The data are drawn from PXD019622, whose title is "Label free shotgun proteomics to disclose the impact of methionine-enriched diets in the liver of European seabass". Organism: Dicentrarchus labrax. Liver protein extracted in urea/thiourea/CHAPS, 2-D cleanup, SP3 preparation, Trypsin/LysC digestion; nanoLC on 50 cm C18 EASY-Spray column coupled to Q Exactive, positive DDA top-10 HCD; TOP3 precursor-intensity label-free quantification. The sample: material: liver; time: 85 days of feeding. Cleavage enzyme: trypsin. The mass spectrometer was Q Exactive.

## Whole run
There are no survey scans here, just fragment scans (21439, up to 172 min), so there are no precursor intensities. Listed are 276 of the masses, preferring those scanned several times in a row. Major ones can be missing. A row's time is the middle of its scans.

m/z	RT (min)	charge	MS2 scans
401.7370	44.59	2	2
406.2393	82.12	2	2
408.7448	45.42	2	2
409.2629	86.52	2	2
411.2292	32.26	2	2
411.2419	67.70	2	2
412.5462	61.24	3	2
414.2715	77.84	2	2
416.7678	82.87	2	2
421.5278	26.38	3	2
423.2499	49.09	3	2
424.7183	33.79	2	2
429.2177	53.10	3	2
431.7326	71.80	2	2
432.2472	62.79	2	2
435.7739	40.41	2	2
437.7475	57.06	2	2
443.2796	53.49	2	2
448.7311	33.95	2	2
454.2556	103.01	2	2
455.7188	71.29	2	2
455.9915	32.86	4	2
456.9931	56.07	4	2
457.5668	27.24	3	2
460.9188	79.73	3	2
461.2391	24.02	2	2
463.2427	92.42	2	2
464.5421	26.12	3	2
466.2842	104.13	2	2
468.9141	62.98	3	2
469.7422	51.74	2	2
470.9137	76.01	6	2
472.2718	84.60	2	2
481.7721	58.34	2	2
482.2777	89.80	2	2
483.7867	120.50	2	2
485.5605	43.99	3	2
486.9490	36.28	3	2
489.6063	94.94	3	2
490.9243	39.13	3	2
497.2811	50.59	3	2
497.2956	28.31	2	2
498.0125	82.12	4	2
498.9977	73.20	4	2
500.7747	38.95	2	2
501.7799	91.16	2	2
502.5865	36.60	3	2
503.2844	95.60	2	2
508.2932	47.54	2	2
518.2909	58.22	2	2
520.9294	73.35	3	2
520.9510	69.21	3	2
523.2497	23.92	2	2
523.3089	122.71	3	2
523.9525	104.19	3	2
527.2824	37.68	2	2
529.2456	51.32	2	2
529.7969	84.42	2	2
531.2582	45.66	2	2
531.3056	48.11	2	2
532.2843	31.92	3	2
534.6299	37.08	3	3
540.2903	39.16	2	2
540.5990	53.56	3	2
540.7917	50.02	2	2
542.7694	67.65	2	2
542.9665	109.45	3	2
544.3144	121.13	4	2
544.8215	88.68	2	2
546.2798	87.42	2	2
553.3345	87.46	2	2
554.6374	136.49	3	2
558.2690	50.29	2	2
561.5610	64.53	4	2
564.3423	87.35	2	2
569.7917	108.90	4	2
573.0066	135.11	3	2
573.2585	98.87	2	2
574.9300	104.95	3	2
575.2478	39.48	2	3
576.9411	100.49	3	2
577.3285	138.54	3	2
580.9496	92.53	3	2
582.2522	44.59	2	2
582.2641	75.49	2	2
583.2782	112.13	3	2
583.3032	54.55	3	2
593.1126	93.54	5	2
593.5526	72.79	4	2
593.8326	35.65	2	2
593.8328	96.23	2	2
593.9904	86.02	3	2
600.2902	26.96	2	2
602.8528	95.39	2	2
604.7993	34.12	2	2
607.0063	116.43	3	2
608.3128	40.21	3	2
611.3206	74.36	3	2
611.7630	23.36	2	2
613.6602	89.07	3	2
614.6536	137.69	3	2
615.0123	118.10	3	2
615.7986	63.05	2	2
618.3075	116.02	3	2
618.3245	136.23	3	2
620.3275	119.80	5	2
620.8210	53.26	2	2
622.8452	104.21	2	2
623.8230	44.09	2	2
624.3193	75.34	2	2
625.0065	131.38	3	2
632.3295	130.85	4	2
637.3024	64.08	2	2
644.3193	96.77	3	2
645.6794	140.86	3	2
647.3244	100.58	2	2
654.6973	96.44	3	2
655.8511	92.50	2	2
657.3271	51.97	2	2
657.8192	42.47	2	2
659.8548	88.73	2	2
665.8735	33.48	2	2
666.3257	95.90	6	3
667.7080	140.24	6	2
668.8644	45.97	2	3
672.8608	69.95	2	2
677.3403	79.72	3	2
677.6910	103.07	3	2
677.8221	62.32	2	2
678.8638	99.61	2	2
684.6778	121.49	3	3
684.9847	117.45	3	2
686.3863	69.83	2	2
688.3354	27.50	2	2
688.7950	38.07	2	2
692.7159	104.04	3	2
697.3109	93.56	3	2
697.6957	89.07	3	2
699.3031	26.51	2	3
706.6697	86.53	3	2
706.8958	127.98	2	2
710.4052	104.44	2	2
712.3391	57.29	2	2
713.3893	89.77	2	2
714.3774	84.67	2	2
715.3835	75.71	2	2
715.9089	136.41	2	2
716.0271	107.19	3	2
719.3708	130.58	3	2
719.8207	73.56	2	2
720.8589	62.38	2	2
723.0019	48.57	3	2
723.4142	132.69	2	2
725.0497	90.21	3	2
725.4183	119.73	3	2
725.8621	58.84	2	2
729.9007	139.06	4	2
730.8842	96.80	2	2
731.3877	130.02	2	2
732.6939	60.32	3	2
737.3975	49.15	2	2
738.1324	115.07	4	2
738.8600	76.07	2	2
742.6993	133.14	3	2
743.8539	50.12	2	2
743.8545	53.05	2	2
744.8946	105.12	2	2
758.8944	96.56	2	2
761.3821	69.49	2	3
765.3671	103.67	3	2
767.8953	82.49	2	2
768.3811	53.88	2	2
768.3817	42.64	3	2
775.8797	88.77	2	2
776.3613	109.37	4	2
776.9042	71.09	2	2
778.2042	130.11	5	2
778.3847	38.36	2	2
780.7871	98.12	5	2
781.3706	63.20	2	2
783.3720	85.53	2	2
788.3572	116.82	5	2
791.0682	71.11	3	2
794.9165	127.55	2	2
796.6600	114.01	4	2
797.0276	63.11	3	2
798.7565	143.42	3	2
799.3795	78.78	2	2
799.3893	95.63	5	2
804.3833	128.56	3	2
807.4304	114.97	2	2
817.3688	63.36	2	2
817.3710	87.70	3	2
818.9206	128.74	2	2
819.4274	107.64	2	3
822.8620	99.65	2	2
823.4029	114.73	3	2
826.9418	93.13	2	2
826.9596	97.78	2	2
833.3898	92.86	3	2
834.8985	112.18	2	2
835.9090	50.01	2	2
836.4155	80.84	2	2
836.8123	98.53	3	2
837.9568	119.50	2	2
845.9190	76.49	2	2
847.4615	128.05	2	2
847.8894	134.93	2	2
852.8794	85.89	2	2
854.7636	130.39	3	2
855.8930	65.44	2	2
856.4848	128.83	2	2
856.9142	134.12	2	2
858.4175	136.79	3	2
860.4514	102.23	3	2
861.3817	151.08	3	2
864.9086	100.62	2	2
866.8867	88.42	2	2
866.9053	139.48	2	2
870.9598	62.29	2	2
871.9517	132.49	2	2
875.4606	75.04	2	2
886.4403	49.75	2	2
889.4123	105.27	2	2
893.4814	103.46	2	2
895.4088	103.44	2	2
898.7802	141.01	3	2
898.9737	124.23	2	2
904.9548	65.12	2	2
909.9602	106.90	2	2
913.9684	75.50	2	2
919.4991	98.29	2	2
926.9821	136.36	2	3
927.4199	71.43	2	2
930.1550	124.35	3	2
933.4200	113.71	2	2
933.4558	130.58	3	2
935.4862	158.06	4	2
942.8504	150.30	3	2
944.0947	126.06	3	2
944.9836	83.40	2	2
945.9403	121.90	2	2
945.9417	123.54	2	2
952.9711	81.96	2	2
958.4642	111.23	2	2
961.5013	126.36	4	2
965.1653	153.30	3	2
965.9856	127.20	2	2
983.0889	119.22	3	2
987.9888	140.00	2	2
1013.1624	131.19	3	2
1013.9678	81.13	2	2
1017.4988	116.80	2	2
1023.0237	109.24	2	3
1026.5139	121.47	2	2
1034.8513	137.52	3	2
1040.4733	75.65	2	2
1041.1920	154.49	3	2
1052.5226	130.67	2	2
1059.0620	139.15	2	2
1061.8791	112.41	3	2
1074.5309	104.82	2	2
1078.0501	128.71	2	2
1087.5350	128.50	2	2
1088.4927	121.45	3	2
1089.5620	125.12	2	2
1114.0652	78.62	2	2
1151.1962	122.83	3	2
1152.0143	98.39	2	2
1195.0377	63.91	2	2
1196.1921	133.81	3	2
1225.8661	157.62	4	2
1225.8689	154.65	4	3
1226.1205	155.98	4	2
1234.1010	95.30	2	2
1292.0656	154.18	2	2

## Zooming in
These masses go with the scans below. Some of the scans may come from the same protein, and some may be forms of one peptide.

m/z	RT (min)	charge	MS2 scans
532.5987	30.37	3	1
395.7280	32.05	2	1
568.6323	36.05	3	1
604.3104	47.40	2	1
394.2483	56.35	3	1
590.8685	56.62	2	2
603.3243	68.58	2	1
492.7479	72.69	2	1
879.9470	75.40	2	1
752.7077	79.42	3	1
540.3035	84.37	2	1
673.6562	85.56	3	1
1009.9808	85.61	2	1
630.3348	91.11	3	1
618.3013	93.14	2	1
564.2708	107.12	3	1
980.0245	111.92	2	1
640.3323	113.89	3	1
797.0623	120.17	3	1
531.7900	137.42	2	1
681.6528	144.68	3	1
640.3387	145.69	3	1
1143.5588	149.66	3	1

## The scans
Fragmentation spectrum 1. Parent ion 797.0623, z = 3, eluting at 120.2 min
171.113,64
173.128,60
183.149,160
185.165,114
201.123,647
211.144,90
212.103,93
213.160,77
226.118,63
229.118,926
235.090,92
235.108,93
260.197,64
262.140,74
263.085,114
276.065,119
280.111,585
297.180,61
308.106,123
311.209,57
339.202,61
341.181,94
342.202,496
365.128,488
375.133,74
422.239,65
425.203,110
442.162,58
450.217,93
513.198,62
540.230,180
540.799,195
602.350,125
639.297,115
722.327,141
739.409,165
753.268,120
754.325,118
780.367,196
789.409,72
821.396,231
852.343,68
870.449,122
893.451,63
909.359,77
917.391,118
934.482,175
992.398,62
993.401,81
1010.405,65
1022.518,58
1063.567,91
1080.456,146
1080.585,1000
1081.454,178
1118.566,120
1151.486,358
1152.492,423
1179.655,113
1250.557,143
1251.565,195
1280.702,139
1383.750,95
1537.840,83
Top hit: C[Carbamidomethyl]FGLC[Carbamidomethyl]DVGTVTVPLMHNEVIK (99%)
Protein: Arylsulfatase A (arsa, A0A8C4NTJ8)
Fragment annotation:
| m/z | ion |
|---|---|
| 1080.585 | y9 |
| 280.111 | a2 |
| 342.202 | int. EVI |
| 365.128 | b3 |
| 540.799 | y9^2 |
| 739.409 | y6 |
| 722.327 | int. PLMHNE |
| 1280.702 | y11 |
| 602.350 | y5 |
| 308.106 | b2 |
| 870.449 | y7 |
| 753.268 | b6 |
| 1179.655 | y10 |
| 1063.567 | y9-17 |
| 1537.840 | y14 |
| 909.359 | b8 |
| 375.133 | int. C[Carbamidomethyl]DV |
| 852.343 | b7 |
| 1010.405 | b9 |
| 260.197 | y2 |
| 992.398 | b9-18 |

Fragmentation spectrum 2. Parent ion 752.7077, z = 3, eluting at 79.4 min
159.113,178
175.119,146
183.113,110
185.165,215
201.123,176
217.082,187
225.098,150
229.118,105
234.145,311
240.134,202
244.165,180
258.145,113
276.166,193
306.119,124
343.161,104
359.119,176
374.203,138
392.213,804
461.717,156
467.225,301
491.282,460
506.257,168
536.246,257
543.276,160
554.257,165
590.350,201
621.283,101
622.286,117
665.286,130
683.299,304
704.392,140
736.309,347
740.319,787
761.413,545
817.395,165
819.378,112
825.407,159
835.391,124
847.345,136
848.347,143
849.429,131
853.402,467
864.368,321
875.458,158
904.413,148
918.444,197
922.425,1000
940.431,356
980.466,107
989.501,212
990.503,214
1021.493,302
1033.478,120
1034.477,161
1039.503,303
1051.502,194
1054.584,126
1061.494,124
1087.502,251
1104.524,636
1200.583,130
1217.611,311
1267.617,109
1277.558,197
Top hit: HSELSEGISVLDNNGNVVGTSK (99%)
Protein: Sidoreflexin (sfxn5a, A0A8C4I6Y8)
Fragment annotation:
| m/z | ion |
|---|---|
| 922.425 | b9-18 |
| 392.213 | y4 |
| 740.319 | b7 |
| 1104.524 | y11 |
| 761.413 | y8 |
| 853.402 | b8 |
| 491.282 | y5 |
| 940.431 | b9 |
| 1217.611 | y12 |
| 234.145 | y2 |
| 683.299 | b6 |
| 1039.503 | b10 |
| 1021.493 | b10-18 |
| 467.225 | b4 |
| 536.246 | b5-18 |
| 1087.502 | y11-17 |
| 990.503 | y10 M+1 |
| 989.501 | y10 |
| 240.134 | int. GIS-18 |
| 590.350 | y6 |
| 217.082 | int. SE |
| 201.123 | int. LS |
| 554.257 | b5 |
| 825.407 | a8 |
| 875.458 | y9 |
| 461.717 | b9-18^2 |
| 225.098 | b2 |
| 704.392 | y7 |
| 374.203 | y4-18 |
| 665.286 | b6-18 |
| 1200.583 | y12-17 |
| 835.391 | b8-18 |
| 258.145 | int. GIS |
| 183.113 | int. LS-18 |
| 1267.617 | b12 |
| 229.118 | int. LD |
| 343.161 | int. LDN |

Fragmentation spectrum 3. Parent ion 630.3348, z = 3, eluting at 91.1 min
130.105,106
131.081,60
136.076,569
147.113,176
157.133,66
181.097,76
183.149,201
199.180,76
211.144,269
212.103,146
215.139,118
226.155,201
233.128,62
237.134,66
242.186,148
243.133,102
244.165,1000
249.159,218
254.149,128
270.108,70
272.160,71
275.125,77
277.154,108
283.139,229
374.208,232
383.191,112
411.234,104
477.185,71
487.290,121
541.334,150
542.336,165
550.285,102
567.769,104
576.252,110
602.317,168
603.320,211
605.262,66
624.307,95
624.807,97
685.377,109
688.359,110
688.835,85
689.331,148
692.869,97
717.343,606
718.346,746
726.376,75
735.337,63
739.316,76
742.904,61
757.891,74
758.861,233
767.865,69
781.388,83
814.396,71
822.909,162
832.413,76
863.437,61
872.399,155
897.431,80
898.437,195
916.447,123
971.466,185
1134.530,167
Top hit: no confident match

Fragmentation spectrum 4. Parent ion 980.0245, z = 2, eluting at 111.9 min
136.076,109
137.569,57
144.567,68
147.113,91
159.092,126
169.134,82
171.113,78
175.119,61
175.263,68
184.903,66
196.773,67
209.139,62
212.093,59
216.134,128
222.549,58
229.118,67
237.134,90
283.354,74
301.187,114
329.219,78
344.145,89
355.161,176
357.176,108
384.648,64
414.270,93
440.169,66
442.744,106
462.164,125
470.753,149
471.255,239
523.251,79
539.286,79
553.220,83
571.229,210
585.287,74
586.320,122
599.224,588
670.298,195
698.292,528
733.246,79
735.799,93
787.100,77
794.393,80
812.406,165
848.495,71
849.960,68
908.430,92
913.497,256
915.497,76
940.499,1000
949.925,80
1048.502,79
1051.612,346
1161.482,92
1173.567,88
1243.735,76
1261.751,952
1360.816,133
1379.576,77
Top hit: DMNTHVPLPGIVVGDIGPK (90%)
Protein: Acyl-coenzyme A oxidase (acox1, A0A8C4HYT9)
Fragment annotation:
| m/z | ion |
|---|---|
| 1261.751 | y13 |
| 599.224 | b5 |
| 698.292 | b6 |
| 1051.612 | y11 |
| 913.497 | y18-18^2 |
| 571.229 | a5 |
| 670.298 | a6 |
| 1360.816 | y14 |
| 462.164 | b4 |
| 586.320 | y6 |
| 301.187 | y3 |
| 414.270 | y4 |
| 908.430 | b8 |
| 147.113 | y1 |
| 237.134 | int. HV |
| 171.113 | int. GI |
| 1243.735 | y13-18 |
| 229.118 | int. DI |
| 209.139 | int. HV-28 |

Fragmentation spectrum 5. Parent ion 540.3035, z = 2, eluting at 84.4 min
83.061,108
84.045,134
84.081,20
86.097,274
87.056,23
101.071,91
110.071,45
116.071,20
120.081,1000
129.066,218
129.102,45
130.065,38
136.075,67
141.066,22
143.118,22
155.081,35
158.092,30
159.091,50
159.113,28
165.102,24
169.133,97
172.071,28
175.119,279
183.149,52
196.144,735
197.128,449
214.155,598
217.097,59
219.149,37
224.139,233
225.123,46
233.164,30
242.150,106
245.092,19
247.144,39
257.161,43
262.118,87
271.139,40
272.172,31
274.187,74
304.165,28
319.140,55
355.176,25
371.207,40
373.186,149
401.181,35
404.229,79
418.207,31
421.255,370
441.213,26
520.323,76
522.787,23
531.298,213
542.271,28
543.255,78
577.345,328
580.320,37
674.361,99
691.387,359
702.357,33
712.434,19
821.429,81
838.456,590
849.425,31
Top hit: QIFNGVFVR (99%)
Protein: Large ribosomal subunit protein uL30 (RL7, E6ZIM6)
Fragment annotation:
| m/z | ion |
|---|---|
| 120.081 | Imm-F |
| 214.155 | a2 |
| 838.456 | y7 |
| 421.255 | y3 |
| 691.387 | y6 |
| 577.345 | y5 |
| 175.119 | y1 |
| 86.097 | Imm-L/I |
| 224.139 | b2-18 |
| 531.298 | prec-18^2 |
| 84.045 | Imm-Q-17 |
| 242.150 | b2 |
| 674.361 | y6-17 |
| 101.071 | a1 |
| 262.118 | int. FN |
| 821.429 | y7-17 |
| 404.229 | y3-17 |
| 543.255 | b5-17 |
| 520.323 | y4 |
| 274.187 | y2 |
| 319.140 | int. FNG |
| 225.123 | b2-17 |
| 257.161 | y2-17 |
| 271.139 | int. NGV |
| 371.207 | b3-18 |
| 247.144 | int. VF |
| 219.149 | int. VF-28 |
| 418.207 | int. FNGV |
| 158.092 | y1-17 |
| 542.271 | b5-18 |
| 172.071 | int. NG |
| 304.165 | int. GVF |
| 87.056 | Imm-N |

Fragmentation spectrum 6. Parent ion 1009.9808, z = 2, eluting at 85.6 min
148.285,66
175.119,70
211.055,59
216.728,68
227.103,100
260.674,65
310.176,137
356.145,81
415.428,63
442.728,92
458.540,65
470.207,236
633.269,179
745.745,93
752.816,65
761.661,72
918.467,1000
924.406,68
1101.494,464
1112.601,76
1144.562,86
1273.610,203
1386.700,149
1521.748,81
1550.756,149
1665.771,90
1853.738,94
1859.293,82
Top hit: LREYGIADPEEIYC[Carbamidomethyl]YK (90%)
Protein: Acyl-coenzyme A oxidase (acox1, A0A8C4HYT9)
Fragment annotation:
| m/z | ion |
|---|---|
| 918.467 | b8 |
| 1101.494 | y8 |
| 470.207 | y3 |
| 1273.610 | b11 |
| 633.269 | y4 |
| 1386.700 | b12 |
| 310.176 | y2 |
| 227.103 | int. PE |
| 1144.562 | b10 |
| 356.145 | int. PEE |

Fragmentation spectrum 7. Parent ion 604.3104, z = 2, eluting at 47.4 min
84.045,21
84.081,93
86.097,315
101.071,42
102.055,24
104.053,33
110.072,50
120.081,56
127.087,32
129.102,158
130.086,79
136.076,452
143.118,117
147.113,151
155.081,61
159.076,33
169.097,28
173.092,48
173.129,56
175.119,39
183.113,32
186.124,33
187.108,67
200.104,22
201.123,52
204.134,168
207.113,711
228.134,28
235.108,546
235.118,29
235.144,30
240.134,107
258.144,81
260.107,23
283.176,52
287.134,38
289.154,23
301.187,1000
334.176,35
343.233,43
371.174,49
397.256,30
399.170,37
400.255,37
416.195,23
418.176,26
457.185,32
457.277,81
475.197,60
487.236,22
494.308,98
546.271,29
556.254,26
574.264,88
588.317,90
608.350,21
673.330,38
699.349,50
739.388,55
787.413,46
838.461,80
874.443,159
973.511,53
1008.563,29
Top hit: AYVSAQMGVPGK (99%)
Protein: Eukaryotic translation initiation factor 3 subunit F (EIF3F, A0A8C4EMY2)
Fragment annotation:
| m/z | ion |
|---|---|
| 301.187 | y3 |
| 207.113 | a2 |
| 235.108 | b2 |
| 136.076 | Imm-Y |
| 204.134 | y2 |
| 874.443 | y9 |
| 129.102 | y1-18 |
| 147.113 | y1 |
| 240.134 | int. VSA-18 |
| 84.081 | Imm-K-17 |
| 588.317 | y6 |
| 457.277 | y5 |
| 258.144 | int. VSA |
| 130.086 | y1-17 |
| 187.108 | y2-17 |
| 155.081 | int. PG |
| 973.511 | y10 |
| 283.176 | y3-18 |
| 699.349 | y7-17 |
| 787.413 | y8 |
| 101.071 | Imm-Q |
| 287.134 | int. SAQ |
| 400.255 | y4 |
| 334.176 | b3 |
| 159.076 | int. SA |
| 104.053 | Imm-M |
| 186.124 | y2-18 |
| 127.087 | int. PG-28 |
| 418.176 | int. SAQM |
| 416.195 | int. QMGV |
| 260.107 | int. QM |
| 200.104 | int. AQ |
| 84.045 | Imm-Q-17 |

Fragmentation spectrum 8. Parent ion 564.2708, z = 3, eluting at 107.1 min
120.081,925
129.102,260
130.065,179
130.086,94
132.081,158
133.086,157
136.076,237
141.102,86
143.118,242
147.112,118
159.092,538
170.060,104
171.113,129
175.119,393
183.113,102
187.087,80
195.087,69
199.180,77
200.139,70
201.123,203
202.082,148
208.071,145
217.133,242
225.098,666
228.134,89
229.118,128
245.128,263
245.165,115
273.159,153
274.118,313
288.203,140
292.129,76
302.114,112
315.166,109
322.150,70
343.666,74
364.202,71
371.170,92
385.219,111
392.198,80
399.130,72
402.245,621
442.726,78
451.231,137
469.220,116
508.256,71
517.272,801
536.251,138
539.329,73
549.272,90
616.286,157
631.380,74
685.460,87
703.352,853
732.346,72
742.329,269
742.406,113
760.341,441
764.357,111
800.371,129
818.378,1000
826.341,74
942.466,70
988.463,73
Top hit: SHPFFSGIDWDNIR (99%)
Protein: non-specific serine/threonine protein kinase (cdc42bpb, A0A8P4KQT3)
Fragment annotation:
| m/z | ion |
|---|---|
| 818.378 | y6 |
| 120.081 | Imm-F |
| 703.352 | y5 |
| 517.272 | y4 |
| 225.098 | b2 |
| 402.245 | y3 |
| 159.092 | Imm-W |
| 760.341 | b7 |
| 175.119 | y1 |
| 274.118 | int. DW-28 |
| 742.329 | b7-18 |
| 245.128 | int. PF |
| 217.133 | int. PF-28 |
| 143.118 | int. GI-28 |
| 201.123 | int. ID-28 |
| 616.286 | b5 |
| 288.203 | y2 |
| 536.251 | int. PFFSG |
| 800.371 | y6-18 |
| 171.113 | int. GI |
| 229.118 | int. ID |
| 469.220 | b4 |
| 302.114 | int. DW |
| 385.219 | y3-17 |
| 228.134 | int. NI |
| 392.198 | int. PFF |
| 292.129 | int. FSG |
| 343.666 | y5-17^2 |
| 732.346 | a7 |
| 322.150 | b3 |
| 200.139 | int. NI-28 |

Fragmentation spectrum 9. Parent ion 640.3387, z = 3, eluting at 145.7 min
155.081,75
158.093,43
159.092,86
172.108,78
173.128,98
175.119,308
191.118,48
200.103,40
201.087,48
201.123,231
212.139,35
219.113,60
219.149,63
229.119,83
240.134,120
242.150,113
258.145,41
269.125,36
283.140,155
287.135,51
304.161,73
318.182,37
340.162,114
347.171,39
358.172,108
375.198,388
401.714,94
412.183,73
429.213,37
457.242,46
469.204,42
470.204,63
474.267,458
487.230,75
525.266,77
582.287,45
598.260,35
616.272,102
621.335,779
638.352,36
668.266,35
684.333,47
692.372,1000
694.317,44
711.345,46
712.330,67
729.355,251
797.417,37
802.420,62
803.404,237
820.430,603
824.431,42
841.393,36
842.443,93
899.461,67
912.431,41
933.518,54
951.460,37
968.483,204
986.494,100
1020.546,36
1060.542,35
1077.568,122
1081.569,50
Top hit: FGPGQELLGSLQAFVAER (99%)
Protein: PPC domain-containing protein (LOC127368665, A0A8C4FAV6)
Fragment annotation:
| m/z | ion |
|---|---|
| 692.372 | y6 |
| 621.335 | y5 |
| 820.430 | y7 |
| 474.267 | y4 |
| 375.198 | y3 |
| 175.119 | y1 |
| 729.355 | b7 |
| 803.404 | y7-17 |
| 201.123 | int. SL |
| 968.483 | b10-18 |
| 283.140 | int. PGQ |
| 1077.568 | y10 |
| 240.134 | int. LGS-18 |
| 340.162 | int. GPGQ |
| 242.150 | int. LQ |
| 358.172 | y3-17 |
| 616.272 | b6 |
| 986.494 | b10 |
| 173.128 | int. SL-28 |
| 401.714 | y7-18^2 |
| 842.443 | b8 |
| 172.108 | int. QA-28 |
| 525.266 | int. PGQEL |
| 487.230 | b5 |
| 155.081 | int. GP |
| 412.183 | int. PGQE |
| 304.161 | y2 |
| 712.330 | b7-17 |
| 899.461 | b9 |
| 470.204 | b5-17 |
| 802.420 | y7-18 |
| 219.113 | int. AF |
| 933.518 | y8 |
| 287.135 | y2-17 |
| 1081.569 | b11-18 |
| 191.118 | int. AF-28 |
| 201.087 | int. AE |
| 711.345 | b7-18 |
| 457.242 | y4-17 |
| 158.093 | y1-17 |
| 824.431 | b8-18 |
| 258.145 | int. LGS |
| 200.103 | int. QA |
| 347.171 | int. QAF |
| 318.182 | int. AFV |
| 638.352 | int. PGQELL |
| 1020.546 | y9 |
| 598.260 | b6-18 |
| 1060.542 | y10-17 |

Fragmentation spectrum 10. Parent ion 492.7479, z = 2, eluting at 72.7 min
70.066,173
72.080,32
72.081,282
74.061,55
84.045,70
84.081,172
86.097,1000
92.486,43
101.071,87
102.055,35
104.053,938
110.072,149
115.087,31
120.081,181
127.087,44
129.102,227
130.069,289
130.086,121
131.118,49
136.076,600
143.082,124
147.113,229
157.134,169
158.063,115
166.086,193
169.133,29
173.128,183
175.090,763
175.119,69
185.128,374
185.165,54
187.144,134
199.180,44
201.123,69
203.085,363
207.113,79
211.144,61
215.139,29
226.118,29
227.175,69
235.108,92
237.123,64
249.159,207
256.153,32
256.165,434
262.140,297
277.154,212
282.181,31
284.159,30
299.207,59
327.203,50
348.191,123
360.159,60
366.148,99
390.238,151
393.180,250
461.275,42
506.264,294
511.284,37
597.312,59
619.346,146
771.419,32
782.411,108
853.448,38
Top hit: MAYILMDK (99%)
Protein: Glutathione synthetase (gss, A0A8C4F825)
Fragment annotation:
| m/z | ion |
|---|---|
| 86.097 | Imm-L/I |
| 104.053 | Imm-M |
| 175.090 | a2 |
| 136.076 | Imm-Y |
| 203.085 | b2 |
| 262.140 | y2 |
| 506.264 | y4 |
| 393.180 | y3 |
| 147.113 | y1 |
| 129.102 | y1-18 |
| 277.154 | int. YI |
| 249.159 | int. YI-28 |
| 84.081 | Imm-K-17 |
| 390.238 | int. YIL |
| 619.346 | y5 |
| 348.191 | int. AYI |
| 130.086 | y1-17 |
| 782.411 | y6 |
| 366.148 | b3 |
| 235.108 | int. AY |
| 207.113 | int. AY-28 |
| 227.175 | int. IL |
| 360.159 | int. LMD |
| 199.180 | int. IL-28 |
| 461.275 | int. AYIL |
| 853.448 | y7 |

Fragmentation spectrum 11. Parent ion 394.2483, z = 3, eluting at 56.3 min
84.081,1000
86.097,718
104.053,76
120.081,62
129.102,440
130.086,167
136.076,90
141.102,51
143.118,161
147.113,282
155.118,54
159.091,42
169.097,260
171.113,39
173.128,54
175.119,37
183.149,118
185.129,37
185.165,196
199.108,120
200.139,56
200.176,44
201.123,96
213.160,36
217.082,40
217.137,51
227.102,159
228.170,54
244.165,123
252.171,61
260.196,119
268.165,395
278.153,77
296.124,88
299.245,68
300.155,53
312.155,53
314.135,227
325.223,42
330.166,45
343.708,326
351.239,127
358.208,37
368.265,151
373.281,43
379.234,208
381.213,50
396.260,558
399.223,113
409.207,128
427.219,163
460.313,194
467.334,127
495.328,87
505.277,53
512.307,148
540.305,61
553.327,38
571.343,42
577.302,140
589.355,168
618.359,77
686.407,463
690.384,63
Top hit: KVPAVPESLLK (99%)
Protein: Large ribosomal subunit protein uL30 (RL7, E6ZIM6)
Fragment annotation:
| m/z | ion |
|---|---|
| 84.081 | Imm-K-17 |
| 86.097 | Imm-L/I |
| 396.260 | b4 |
| 686.407 | y6 |
| 129.102 | y1-18 |
| 268.165 | int. VPA |
| 343.708 | y6^2 |
| 147.113 | y1 |
| 314.135 | int. PES |
| 379.234 | b4-17 |
| 460.313 | y4 |
| 589.355 | y5 |
| 130.086 | y1-17 |
| 427.219 | int. PESL |
| 368.265 | a4 |
| 467.334 | a5 |
| 260.196 | y2 |
| 296.124 | int. PES-18 |
| 495.328 | b5 |
| 540.305 | int. PESLL |
| 228.170 | b2 |
| 312.155 | int. ESL-18 |
| 330.166 | int. ESL |
| 200.176 | a2 |
| 373.281 | y3 |
| 571.343 | y5-18 |
| 325.223 | b3 |

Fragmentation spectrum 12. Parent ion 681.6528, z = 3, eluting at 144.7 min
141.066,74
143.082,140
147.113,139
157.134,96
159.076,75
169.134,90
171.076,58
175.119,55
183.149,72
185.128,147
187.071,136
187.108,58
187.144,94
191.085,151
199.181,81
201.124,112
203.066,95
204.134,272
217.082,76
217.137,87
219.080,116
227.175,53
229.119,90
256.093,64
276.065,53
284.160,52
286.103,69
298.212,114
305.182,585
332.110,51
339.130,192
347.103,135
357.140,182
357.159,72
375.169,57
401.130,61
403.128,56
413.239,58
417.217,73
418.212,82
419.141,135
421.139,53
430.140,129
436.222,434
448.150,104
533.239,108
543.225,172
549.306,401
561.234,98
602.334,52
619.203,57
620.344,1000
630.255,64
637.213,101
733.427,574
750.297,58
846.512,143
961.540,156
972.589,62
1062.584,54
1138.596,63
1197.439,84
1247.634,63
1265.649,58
Top hit: ADC[Carbamidomethyl]TISMSDTDLLALMTGK (99%)
Protein: Sterol carrier protein 2b (scp2b, A0A8C4E3E0)
Fragment annotation:
| m/z | ion |
|---|---|
| 620.344 | y6 |
| 305.182 | y3 |
| 733.427 | y7 |
| 436.222 | y4 |
| 549.306 | y5 |
| 204.134 | y2 |
| 543.225 | b5-18 |
| 961.540 | y9 |
| 191.085 | int. SM-28 |
| 185.128 | int. LA |
| 846.512 | y8 |
| 147.113 | y1 |
| 187.071 | b2 |
| 347.103 | b3 |
| 419.141 | int. SDTD |
| 430.140 | b4-18 |
| 219.080 | int. SM |
| 298.212 | int. LLA |
| 201.124 | int. IS |
| 533.239 | a5 |
| 448.150 | b4 |
| 561.234 | b5 |
| 157.134 | int. LA-28 |
| 203.066 | int. SD |
| 229.119 | int. DL |
| 1197.439 | b11 |
| 418.212 | y4-18 |
| 199.181 | int. LL-28 |
| 217.082 | int. DT |
| 159.076 | a2 |
| 417.217 | int. ALMT |
| 357.159 | int. C[Carbamidomethyl]TI-18 |
| 630.255 | b6-18 |
| 413.239 | int. DLLA |
| 187.108 | y2-17 |
| 375.169 | int. C[Carbamidomethyl]TI |
| 1062.584 | y10 |
| 421.139 | int. SMSD |
| 227.175 | int. LL |
| 276.065 | int. DC[Carbamidomethyl] |
| 602.334 | y6-18 |
| 332.110 | int. DTD |

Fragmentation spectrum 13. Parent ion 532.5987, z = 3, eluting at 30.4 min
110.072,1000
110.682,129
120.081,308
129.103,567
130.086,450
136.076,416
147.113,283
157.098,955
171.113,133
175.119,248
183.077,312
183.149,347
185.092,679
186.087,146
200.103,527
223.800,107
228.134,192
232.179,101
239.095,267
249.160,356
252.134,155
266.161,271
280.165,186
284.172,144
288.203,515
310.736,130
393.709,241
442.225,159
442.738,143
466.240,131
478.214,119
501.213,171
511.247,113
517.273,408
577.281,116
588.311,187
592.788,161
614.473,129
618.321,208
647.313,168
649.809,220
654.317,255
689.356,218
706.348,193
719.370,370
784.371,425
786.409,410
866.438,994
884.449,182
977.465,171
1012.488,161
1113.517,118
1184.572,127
Top hit: SPLNATEVHESFHK (99%)
Protein: Acyl-coenzyme A oxidase (acox1, A0A8C4HYT9)
Fragment annotation:
| m/z | ion |
|---|---|
| 110.072 | Imm-H |
| 157.098 | a2 |
| 185.092 | b2 |
| 129.103 | y1-18 |
| 130.086 | y1-17 |
| 784.371 | y6 |
| 120.081 | Imm-F |
| 147.113 | y1 |
| 266.161 | y2-18 |
| 649.809 | y11^2 |
| 706.348 | y12^2 |
| 280.165 | b3-18 |
| 501.213 | int. HESF |
| 647.313 | y5 |
| 592.788 | y10^2 |
| 1012.488 | y8 |
| 442.225 | y7^2 |
| 284.172 | y2 |
| 466.240 | b9-18^2 |
| 1184.572 | y10 |

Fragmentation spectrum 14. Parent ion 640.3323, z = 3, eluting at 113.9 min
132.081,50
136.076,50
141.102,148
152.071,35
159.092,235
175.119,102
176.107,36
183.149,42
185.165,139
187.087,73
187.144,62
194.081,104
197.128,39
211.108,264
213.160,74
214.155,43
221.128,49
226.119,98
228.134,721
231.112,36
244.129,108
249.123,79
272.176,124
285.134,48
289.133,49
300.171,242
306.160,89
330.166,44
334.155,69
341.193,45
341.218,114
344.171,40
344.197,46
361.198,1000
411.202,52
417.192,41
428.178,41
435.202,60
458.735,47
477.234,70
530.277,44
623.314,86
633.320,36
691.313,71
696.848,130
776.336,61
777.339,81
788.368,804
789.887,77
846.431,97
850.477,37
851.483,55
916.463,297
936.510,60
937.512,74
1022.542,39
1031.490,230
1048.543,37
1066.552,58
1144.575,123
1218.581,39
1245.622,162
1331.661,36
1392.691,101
Top hit: unassigned

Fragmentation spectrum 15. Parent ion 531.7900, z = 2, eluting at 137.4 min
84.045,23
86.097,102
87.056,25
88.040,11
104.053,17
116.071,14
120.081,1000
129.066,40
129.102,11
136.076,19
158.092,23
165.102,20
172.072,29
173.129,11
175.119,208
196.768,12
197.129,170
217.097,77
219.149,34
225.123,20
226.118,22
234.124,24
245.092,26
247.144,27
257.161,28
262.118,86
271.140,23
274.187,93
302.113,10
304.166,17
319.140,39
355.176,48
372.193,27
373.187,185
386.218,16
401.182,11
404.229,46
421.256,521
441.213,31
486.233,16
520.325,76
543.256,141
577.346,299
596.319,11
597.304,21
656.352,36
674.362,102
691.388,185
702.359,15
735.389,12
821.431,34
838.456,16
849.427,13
Relative to scan 5, this peptide measures about 17.03 Da lighter. Shared peaks include scan 5's y1, y2, y3, y4, y5, y6 and y7. Shifted by that mass: that scan's b2 to 225.123.
Top hit: [Gln->pyro-Glu]-QIFNGVFVR (99%)
Protein: Large ribosomal subunit protein uL30 (RL7, E6ZIM6)
Fragment annotation:
| m/z | ion |
|---|---|
| 120.081 | Imm-F |
| 421.256 | y3 |
| 577.346 | y5 |
| 175.119 | y1 |
| 691.388 | y6 |
| 197.129 | a2 |
| 543.256 | b5 |
| 86.097 | Imm-L/I |
| 674.362 | y6-17 |
| 274.187 | y2 |
| 262.118 | int. FN |
| 520.325 | y4 |
| 404.229 | y3-17 |
| 319.140 | int. FNG |
| 219.149 | int. VF-28 |
| 821.431 | y7-17 |
| 172.072 | int. NG |
| 257.161 | y2-17 |
| 372.193 | b3 |
| 247.144 | int. VF |
| 87.056 | Imm-N |
| 234.124 | int. FN-28 |
| 271.140 | int. NGV |
| 84.045 | a1 |
| 158.092 | y1-17 |
| 225.123 | b2 |
| 304.166 | int. GVF |
| 486.233 | b4 |
| 838.456 | y7 |

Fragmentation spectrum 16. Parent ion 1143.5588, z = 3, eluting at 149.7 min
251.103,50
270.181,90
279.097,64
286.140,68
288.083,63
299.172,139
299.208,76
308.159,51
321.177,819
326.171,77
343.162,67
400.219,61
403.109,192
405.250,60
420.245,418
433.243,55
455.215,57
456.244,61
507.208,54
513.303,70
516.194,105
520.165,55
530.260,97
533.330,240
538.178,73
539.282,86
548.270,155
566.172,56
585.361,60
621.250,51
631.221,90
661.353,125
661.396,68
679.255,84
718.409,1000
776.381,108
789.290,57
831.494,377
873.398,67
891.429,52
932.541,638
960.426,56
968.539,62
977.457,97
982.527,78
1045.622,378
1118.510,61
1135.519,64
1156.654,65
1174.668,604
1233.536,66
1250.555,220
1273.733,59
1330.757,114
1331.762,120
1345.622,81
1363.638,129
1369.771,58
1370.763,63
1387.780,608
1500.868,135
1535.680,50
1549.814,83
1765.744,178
Top hit: no confident match

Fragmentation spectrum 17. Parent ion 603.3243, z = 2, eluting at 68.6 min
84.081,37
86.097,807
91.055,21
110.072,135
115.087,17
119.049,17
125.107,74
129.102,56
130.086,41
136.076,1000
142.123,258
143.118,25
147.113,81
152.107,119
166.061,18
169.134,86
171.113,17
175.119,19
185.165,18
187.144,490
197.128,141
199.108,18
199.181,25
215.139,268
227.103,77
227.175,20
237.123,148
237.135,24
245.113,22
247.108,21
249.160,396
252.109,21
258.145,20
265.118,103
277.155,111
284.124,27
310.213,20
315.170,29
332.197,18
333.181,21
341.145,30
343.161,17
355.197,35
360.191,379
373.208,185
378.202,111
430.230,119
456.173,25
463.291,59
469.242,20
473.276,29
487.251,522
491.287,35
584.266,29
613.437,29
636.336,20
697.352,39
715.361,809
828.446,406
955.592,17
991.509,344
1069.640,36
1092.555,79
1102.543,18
Top hit: LTYILDGGPEK (99%)
Protein: Acyl-coenzyme A oxidase (acox1, A0A8C4HYT9)
Fragment annotation:
| m/z | ion |
|---|---|
| 136.076 | Imm-Y |
| 715.361 | y7 |
| 86.097 | Imm-L/I |
| 487.251 | y5 |
| 187.144 | a2 |
| 828.446 | y8 |
| 249.160 | int. YI-28 |
| 360.191 | b3-18 |
| 991.509 | y9 |
| 215.139 | b2 |
| 373.208 | y3 |
| 237.123 | int. TY-28 |
| 197.128 | b2-18 |
| 430.230 | y4 |
| 277.155 | int. YI |
| 378.202 | b3 |
| 265.118 | int. TY |
| 147.113 | y1 |
| 1092.555 | y10 |
| 227.103 | int. PE |
| 463.291 | a4 |
| 129.102 | y1-18 |
| 130.086 | y1-17 |
| 697.352 | y7-18 |
| 84.081 | Imm-K-17 |
| 355.197 | y3-18 |
| 491.287 | b4 |
| 341.145 | int. GGPE |
| 584.266 | y6-18 |
| 473.276 | b4-18 |
| 284.124 | int. GPE |
| 199.181 | int. IL-28 |
| 247.108 | int. TY-18 |
| 227.175 | int. IL |
| 258.145 | y2-18 |
| 469.242 | y5-18 |
| 199.108 | int. PE-28 |
| 343.161 | int. LDGG |

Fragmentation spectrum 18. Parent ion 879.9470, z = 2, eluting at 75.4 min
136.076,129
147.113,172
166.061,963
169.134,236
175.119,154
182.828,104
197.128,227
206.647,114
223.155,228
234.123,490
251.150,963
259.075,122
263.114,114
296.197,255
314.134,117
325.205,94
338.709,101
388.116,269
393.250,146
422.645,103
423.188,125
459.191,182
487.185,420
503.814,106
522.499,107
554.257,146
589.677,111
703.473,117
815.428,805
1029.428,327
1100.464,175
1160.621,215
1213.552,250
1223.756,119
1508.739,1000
Top hit: IHPVVLASIC[Carbamidomethyl]DSYER (90%)
Protein: Eukaryotic translation initiation factor 3 subunit F (EIF3F, A0A8C4EMY2)
Fragment annotation:
| m/z | ion |
|---|---|
| 1508.739 | y13 |
| 251.150 | b2 |
| 1029.428 | y8 |
| 296.197 | int. PVV |
| 1213.552 | y10 |
| 223.155 | a2 |
| 1100.464 | y9 |
| 175.119 | y1 |
| 554.257 | y4 |
| 136.076 | Imm-Y |

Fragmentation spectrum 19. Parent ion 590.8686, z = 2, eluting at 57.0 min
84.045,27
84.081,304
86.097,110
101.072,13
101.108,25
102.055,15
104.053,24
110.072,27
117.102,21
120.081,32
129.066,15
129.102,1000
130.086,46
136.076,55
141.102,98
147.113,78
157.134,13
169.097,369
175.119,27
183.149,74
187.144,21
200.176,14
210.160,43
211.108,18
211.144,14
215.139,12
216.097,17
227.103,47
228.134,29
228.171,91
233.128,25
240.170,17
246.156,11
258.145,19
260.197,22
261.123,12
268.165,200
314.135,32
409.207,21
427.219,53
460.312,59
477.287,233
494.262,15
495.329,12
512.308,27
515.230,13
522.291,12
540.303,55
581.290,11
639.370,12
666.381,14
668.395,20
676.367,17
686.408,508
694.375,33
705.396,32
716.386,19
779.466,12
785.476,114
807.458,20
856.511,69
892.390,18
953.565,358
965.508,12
The same neutral mass as scan 11, at another charge. The peaks in common include scan 11's b2, b5, y1, y2, y4 and y6.
Top hit: KVPAVPESLLK (99%)
Protein: Large ribosomal subunit protein uL30 (RL7, E6ZIM6)
Fragment annotation:
| m/z | ion |
|---|---|
| 129.102 | y1-18 |
| 686.408 | y6 |
| 953.565 | y9 |
| 84.081 | Imm-K-17 |
| 477.287 | y9^2 |
| 268.165 | int. VPA |
| 785.476 | y7 |
| 86.097 | Imm-L/I |
| 228.171 | b2 |
| 147.113 | y1 |
| 856.511 | y8 |
| 460.312 | y4 |
| 540.303 | int. PESLL |
| 427.219 | int. PESL |
| 130.086 | y1-17 |
| 210.160 | b2-18 |
| 314.135 | int. PES |
| 84.045 | Imm-E-18 |
| 101.108 | a1 |
| 260.197 | y2 |
| 668.395 | y6-18 |
| 494.262 | int. PAVPE |
| 102.055 | Imm-E |
| 200.176 | a2 |
| 211.144 | b2-17 |
| 495.329 | b5 |
| 581.290 | int. PAVPES |

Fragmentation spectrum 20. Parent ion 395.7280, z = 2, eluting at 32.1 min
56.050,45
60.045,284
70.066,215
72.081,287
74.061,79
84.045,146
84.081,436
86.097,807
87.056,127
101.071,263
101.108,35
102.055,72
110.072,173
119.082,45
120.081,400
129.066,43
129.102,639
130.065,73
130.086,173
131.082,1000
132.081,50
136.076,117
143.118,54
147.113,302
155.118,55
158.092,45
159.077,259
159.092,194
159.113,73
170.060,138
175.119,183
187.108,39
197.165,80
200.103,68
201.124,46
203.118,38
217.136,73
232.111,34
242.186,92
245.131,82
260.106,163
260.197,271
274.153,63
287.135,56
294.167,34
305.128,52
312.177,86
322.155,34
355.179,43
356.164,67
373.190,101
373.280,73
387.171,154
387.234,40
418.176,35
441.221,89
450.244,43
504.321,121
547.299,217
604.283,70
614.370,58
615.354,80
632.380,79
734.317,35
Top hit: SAQMILK (99%)
Protein: Acyl-coenzyme A oxidase (acox1, A0A8C4HYT9)
Fragment annotation:
| m/z | ion |
|---|---|
| 131.082 | a2 |
| 86.097 | Imm-L/I |
| 129.102 | y1-18 |
| 84.081 | Imm-K-17 |
| 147.113 | y1 |
| 60.045 | a1 |
| 260.197 | y2 |
| 101.071 | Imm-Q |
| 159.077 | b2 |
| 130.086 | y1-17 |
| 84.045 | Imm-Q-17 |
| 504.321 | y4 |
| 373.190 | int. QMI |
| 242.186 | y2-18 |
| 615.354 | y5-17 |
| 632.380 | y5 |
| 373.280 | y3 |
| 287.135 | b3 |
| 101.108 | Imm-K |
| 418.176 | b4 |

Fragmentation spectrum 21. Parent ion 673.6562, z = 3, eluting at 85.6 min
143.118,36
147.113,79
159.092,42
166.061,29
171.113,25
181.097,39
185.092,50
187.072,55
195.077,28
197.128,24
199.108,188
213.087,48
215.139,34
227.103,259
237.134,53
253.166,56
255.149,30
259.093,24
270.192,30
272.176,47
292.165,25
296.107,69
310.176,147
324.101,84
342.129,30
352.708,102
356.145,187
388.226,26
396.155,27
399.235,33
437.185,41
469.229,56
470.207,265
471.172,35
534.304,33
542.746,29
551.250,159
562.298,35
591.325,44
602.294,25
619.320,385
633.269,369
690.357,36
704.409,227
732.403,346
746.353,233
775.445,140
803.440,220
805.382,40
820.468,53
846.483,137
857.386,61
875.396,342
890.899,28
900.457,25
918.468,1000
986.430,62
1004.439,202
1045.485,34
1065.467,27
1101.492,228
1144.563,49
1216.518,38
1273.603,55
Same neutral mass as scan 6, at another charge and at about the same time. The peaks in common include scan 6's b8, b10, b11, y2, y3, y4 and y8.
Top hit: LREYGIADPEEIYC[Carbamidomethyl]YK (99%)
Protein: Acyl-coenzyme A oxidase (acox1, A0A8C4HYT9)
Fragment annotation:
| m/z | ion |
|---|---|
| 918.468 | b8 |
| 619.320 | b5 |
| 633.269 | y4 |
| 732.403 | b6 |
| 875.396 | y6 |
| 470.207 | y3 |
| 227.103 | int. PE |
| 746.353 | y5 |
| 1101.492 | y8 |
| 704.409 | a6 |
| 803.440 | b7 |
| 1004.439 | y7 |
| 199.108 | int. PE-28 |
| 356.145 | int. PEE |
| 551.250 | y8^2 |
| 310.176 | y2 |
| 775.445 | a7 |
| 324.101 | int. YC[Carbamidomethyl] |
| 147.113 | y1 |
| 296.107 | int. YC[Carbamidomethyl]-28 |
| 986.430 | y7-18 |
| 857.386 | y6-18 |
| 253.166 | b2-17 |
| 469.229 | int. PEEI |
| 187.072 | int. AD |
| 1273.603 | b11 |
| 185.092 | int. DP-28 |
| 1144.563 | b10 |
| 213.087 | int. DP |
| 591.325 | a5 |
| 437.185 | int. IYC[Carbamidomethyl] |
| 1216.518 | y9 |
| 143.118 | int. GI-28 |
| 471.172 | int. DPEE |
| 562.298 | b4 |
| 399.235 | b3 |
| 534.304 | a4 |
| 342.129 | int. DPE |
| 270.192 | b2 |
| 292.165 | y2-18 |
| 171.113 | int. GI |
| 602.294 | b5-17 |
| 900.457 | b8-18 |
| 259.093 | int. EE |

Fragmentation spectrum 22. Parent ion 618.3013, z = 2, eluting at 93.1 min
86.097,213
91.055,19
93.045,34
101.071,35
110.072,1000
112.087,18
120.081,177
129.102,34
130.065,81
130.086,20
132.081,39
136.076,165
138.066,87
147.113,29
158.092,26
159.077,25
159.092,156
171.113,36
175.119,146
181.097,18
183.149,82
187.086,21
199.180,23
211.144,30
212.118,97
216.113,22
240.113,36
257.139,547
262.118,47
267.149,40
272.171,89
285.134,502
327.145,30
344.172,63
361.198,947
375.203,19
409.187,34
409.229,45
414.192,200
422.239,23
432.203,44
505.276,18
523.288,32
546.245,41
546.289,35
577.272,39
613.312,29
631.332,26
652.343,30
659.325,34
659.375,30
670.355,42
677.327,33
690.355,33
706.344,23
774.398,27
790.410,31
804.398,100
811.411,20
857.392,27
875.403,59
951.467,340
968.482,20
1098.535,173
Top hit: HFFNITDWR (99%)
Protein: Sidoreflexin (sfxn2, A0A8C4INY6)
Fragment annotation:
| m/z | ion |
|---|---|
| 110.072 | Imm-H |
| 361.198 | y2 |
| 257.139 | a2 |
| 285.134 | b2 |
| 951.467 | y7 |
| 86.097 | Imm-L/I |
| 414.192 | b3-18 |
| 120.081 | Imm-F |
| 1098.535 | y8 |
| 159.092 | Imm-W |
| 175.119 | y1 |
| 804.398 | y6 |
| 344.172 | y2-17 |
| 875.403 | b7 |
| 262.118 | int. FN |
| 432.203 | b3 |
| 546.245 | b4 |
| 577.272 | y4 |
| 659.325 | b5 |
| 409.187 | int. FFN |
| 690.355 | y5 |
| 857.392 | b7-18 |
| 631.332 | a5 |
| 158.092 | y1-17 |
| 375.203 | int. FNI |
| 112.087 | Imm-R-17 |

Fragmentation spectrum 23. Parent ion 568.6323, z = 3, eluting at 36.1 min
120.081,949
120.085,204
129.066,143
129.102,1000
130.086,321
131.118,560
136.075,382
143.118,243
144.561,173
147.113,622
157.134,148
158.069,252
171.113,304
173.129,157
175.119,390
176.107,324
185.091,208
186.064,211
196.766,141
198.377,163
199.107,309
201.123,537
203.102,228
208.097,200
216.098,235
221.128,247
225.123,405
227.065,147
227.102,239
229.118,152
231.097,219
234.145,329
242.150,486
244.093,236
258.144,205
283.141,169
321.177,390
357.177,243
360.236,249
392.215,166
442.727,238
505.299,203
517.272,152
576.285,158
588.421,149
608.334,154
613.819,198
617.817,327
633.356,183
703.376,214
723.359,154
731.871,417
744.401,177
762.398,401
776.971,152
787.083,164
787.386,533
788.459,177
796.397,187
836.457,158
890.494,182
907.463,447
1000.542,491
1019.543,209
Top hit: LQDLSQEKEQLASSK (99%)
Protein: Diaphanous related formin 1 (A0A8C4I047)
Fragment annotation:
| m/z | ion |
|---|---|
| 129.102 | y1-18 |
| 147.113 | y1 |
| 787.386 | y14-17^2 |
| 242.150 | b2 |
| 731.871 | y13^2 |
| 225.123 | b2-17 |
| 762.398 | y7 |
| 321.177 | y3 |
| 234.145 | y2 |
| 617.817 | y11^2 |
| 130.086 | y1-17 |
| 357.177 | b3 |
| 1019.543 | y9 |
| 505.299 | y5 |
| 633.356 | y6 |
| 890.494 | y8 |
| 392.215 | y4 |
| 723.359 | y13-17^2 |

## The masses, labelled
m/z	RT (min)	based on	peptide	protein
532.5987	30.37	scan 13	SPLNATEVHESFHK	acox1
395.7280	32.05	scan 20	SAQMILK	acox1
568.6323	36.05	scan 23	LQDLSQEKEQLASSK	Diaphanous related formin 1 (A0A8C4I047)
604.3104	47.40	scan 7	AYVSAQMGVPGK	EIF3F
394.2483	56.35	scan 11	KVPAVPESLLK	RL7
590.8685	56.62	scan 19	KVPAVPESLLK	RL7
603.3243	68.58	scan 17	LTYILDGGPEK	acox1
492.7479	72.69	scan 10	MAYILMDK	gss
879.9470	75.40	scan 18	IHPVVLASIC[Carbamidomethyl]DSYER	EIF3F
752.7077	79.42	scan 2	HSELSEGISVLDNNGNVVGTSK	sfxn5a
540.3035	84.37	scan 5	QIFNGVFVR	RL7
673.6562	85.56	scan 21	LREYGIADPEEIYC[Carbamidomethyl]YK	acox1
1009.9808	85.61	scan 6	LREYGIADPEEIYC[Carbamidomethyl]YK	acox1
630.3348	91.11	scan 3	unassigned	-
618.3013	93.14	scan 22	HFFNITDWR	sfxn2
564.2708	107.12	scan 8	SHPFFSGIDWDNIR	cdc42bpb
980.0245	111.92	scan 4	DMNTHVPLPGIVVGDIGPK	acox1
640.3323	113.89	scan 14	unassigned	-
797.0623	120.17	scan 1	C[Carbamidomethyl]FGLC[Carbamidomethyl]DVGTVTVPLMHNEVIK	arsa
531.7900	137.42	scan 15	[Gln->pyro-Glu]-QIFNGVFVR	RL7
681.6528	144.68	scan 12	ADC[Carbamidomethyl]TISMSDTDLLALMTGK	scp2b
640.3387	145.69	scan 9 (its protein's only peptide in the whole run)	FGPGQELLGSLQAFVAER	PPC domain-containing protein (A0A8C4FAV6) (rests on one peptide)
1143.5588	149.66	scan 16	unassigned	-

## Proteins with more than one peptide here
- Scans 4, 6, 13, 17, 20 and 21: 5 peptides of Acyl-coenzyme A oxidase (acox1, A0A8C4HYT9). These scans cover residues 19-29, 67-89, 213-231 and 641-654 of its 663 residues.
- Scans 5, 11, 15 and 19: 2 peptides of Large ribosomal subunit protein uL30 (RL7, E6ZIM6). These scans cover residues 7-17 and 113-121 of its 245 residues.
- Scans 7 and 18: 2 peptides of Eukaryotic translation initiation factor 3 subunit F (EIF3F, A0A8C4EMY2). These scans cover residues 103-117 and 224-235 of its 366 residues.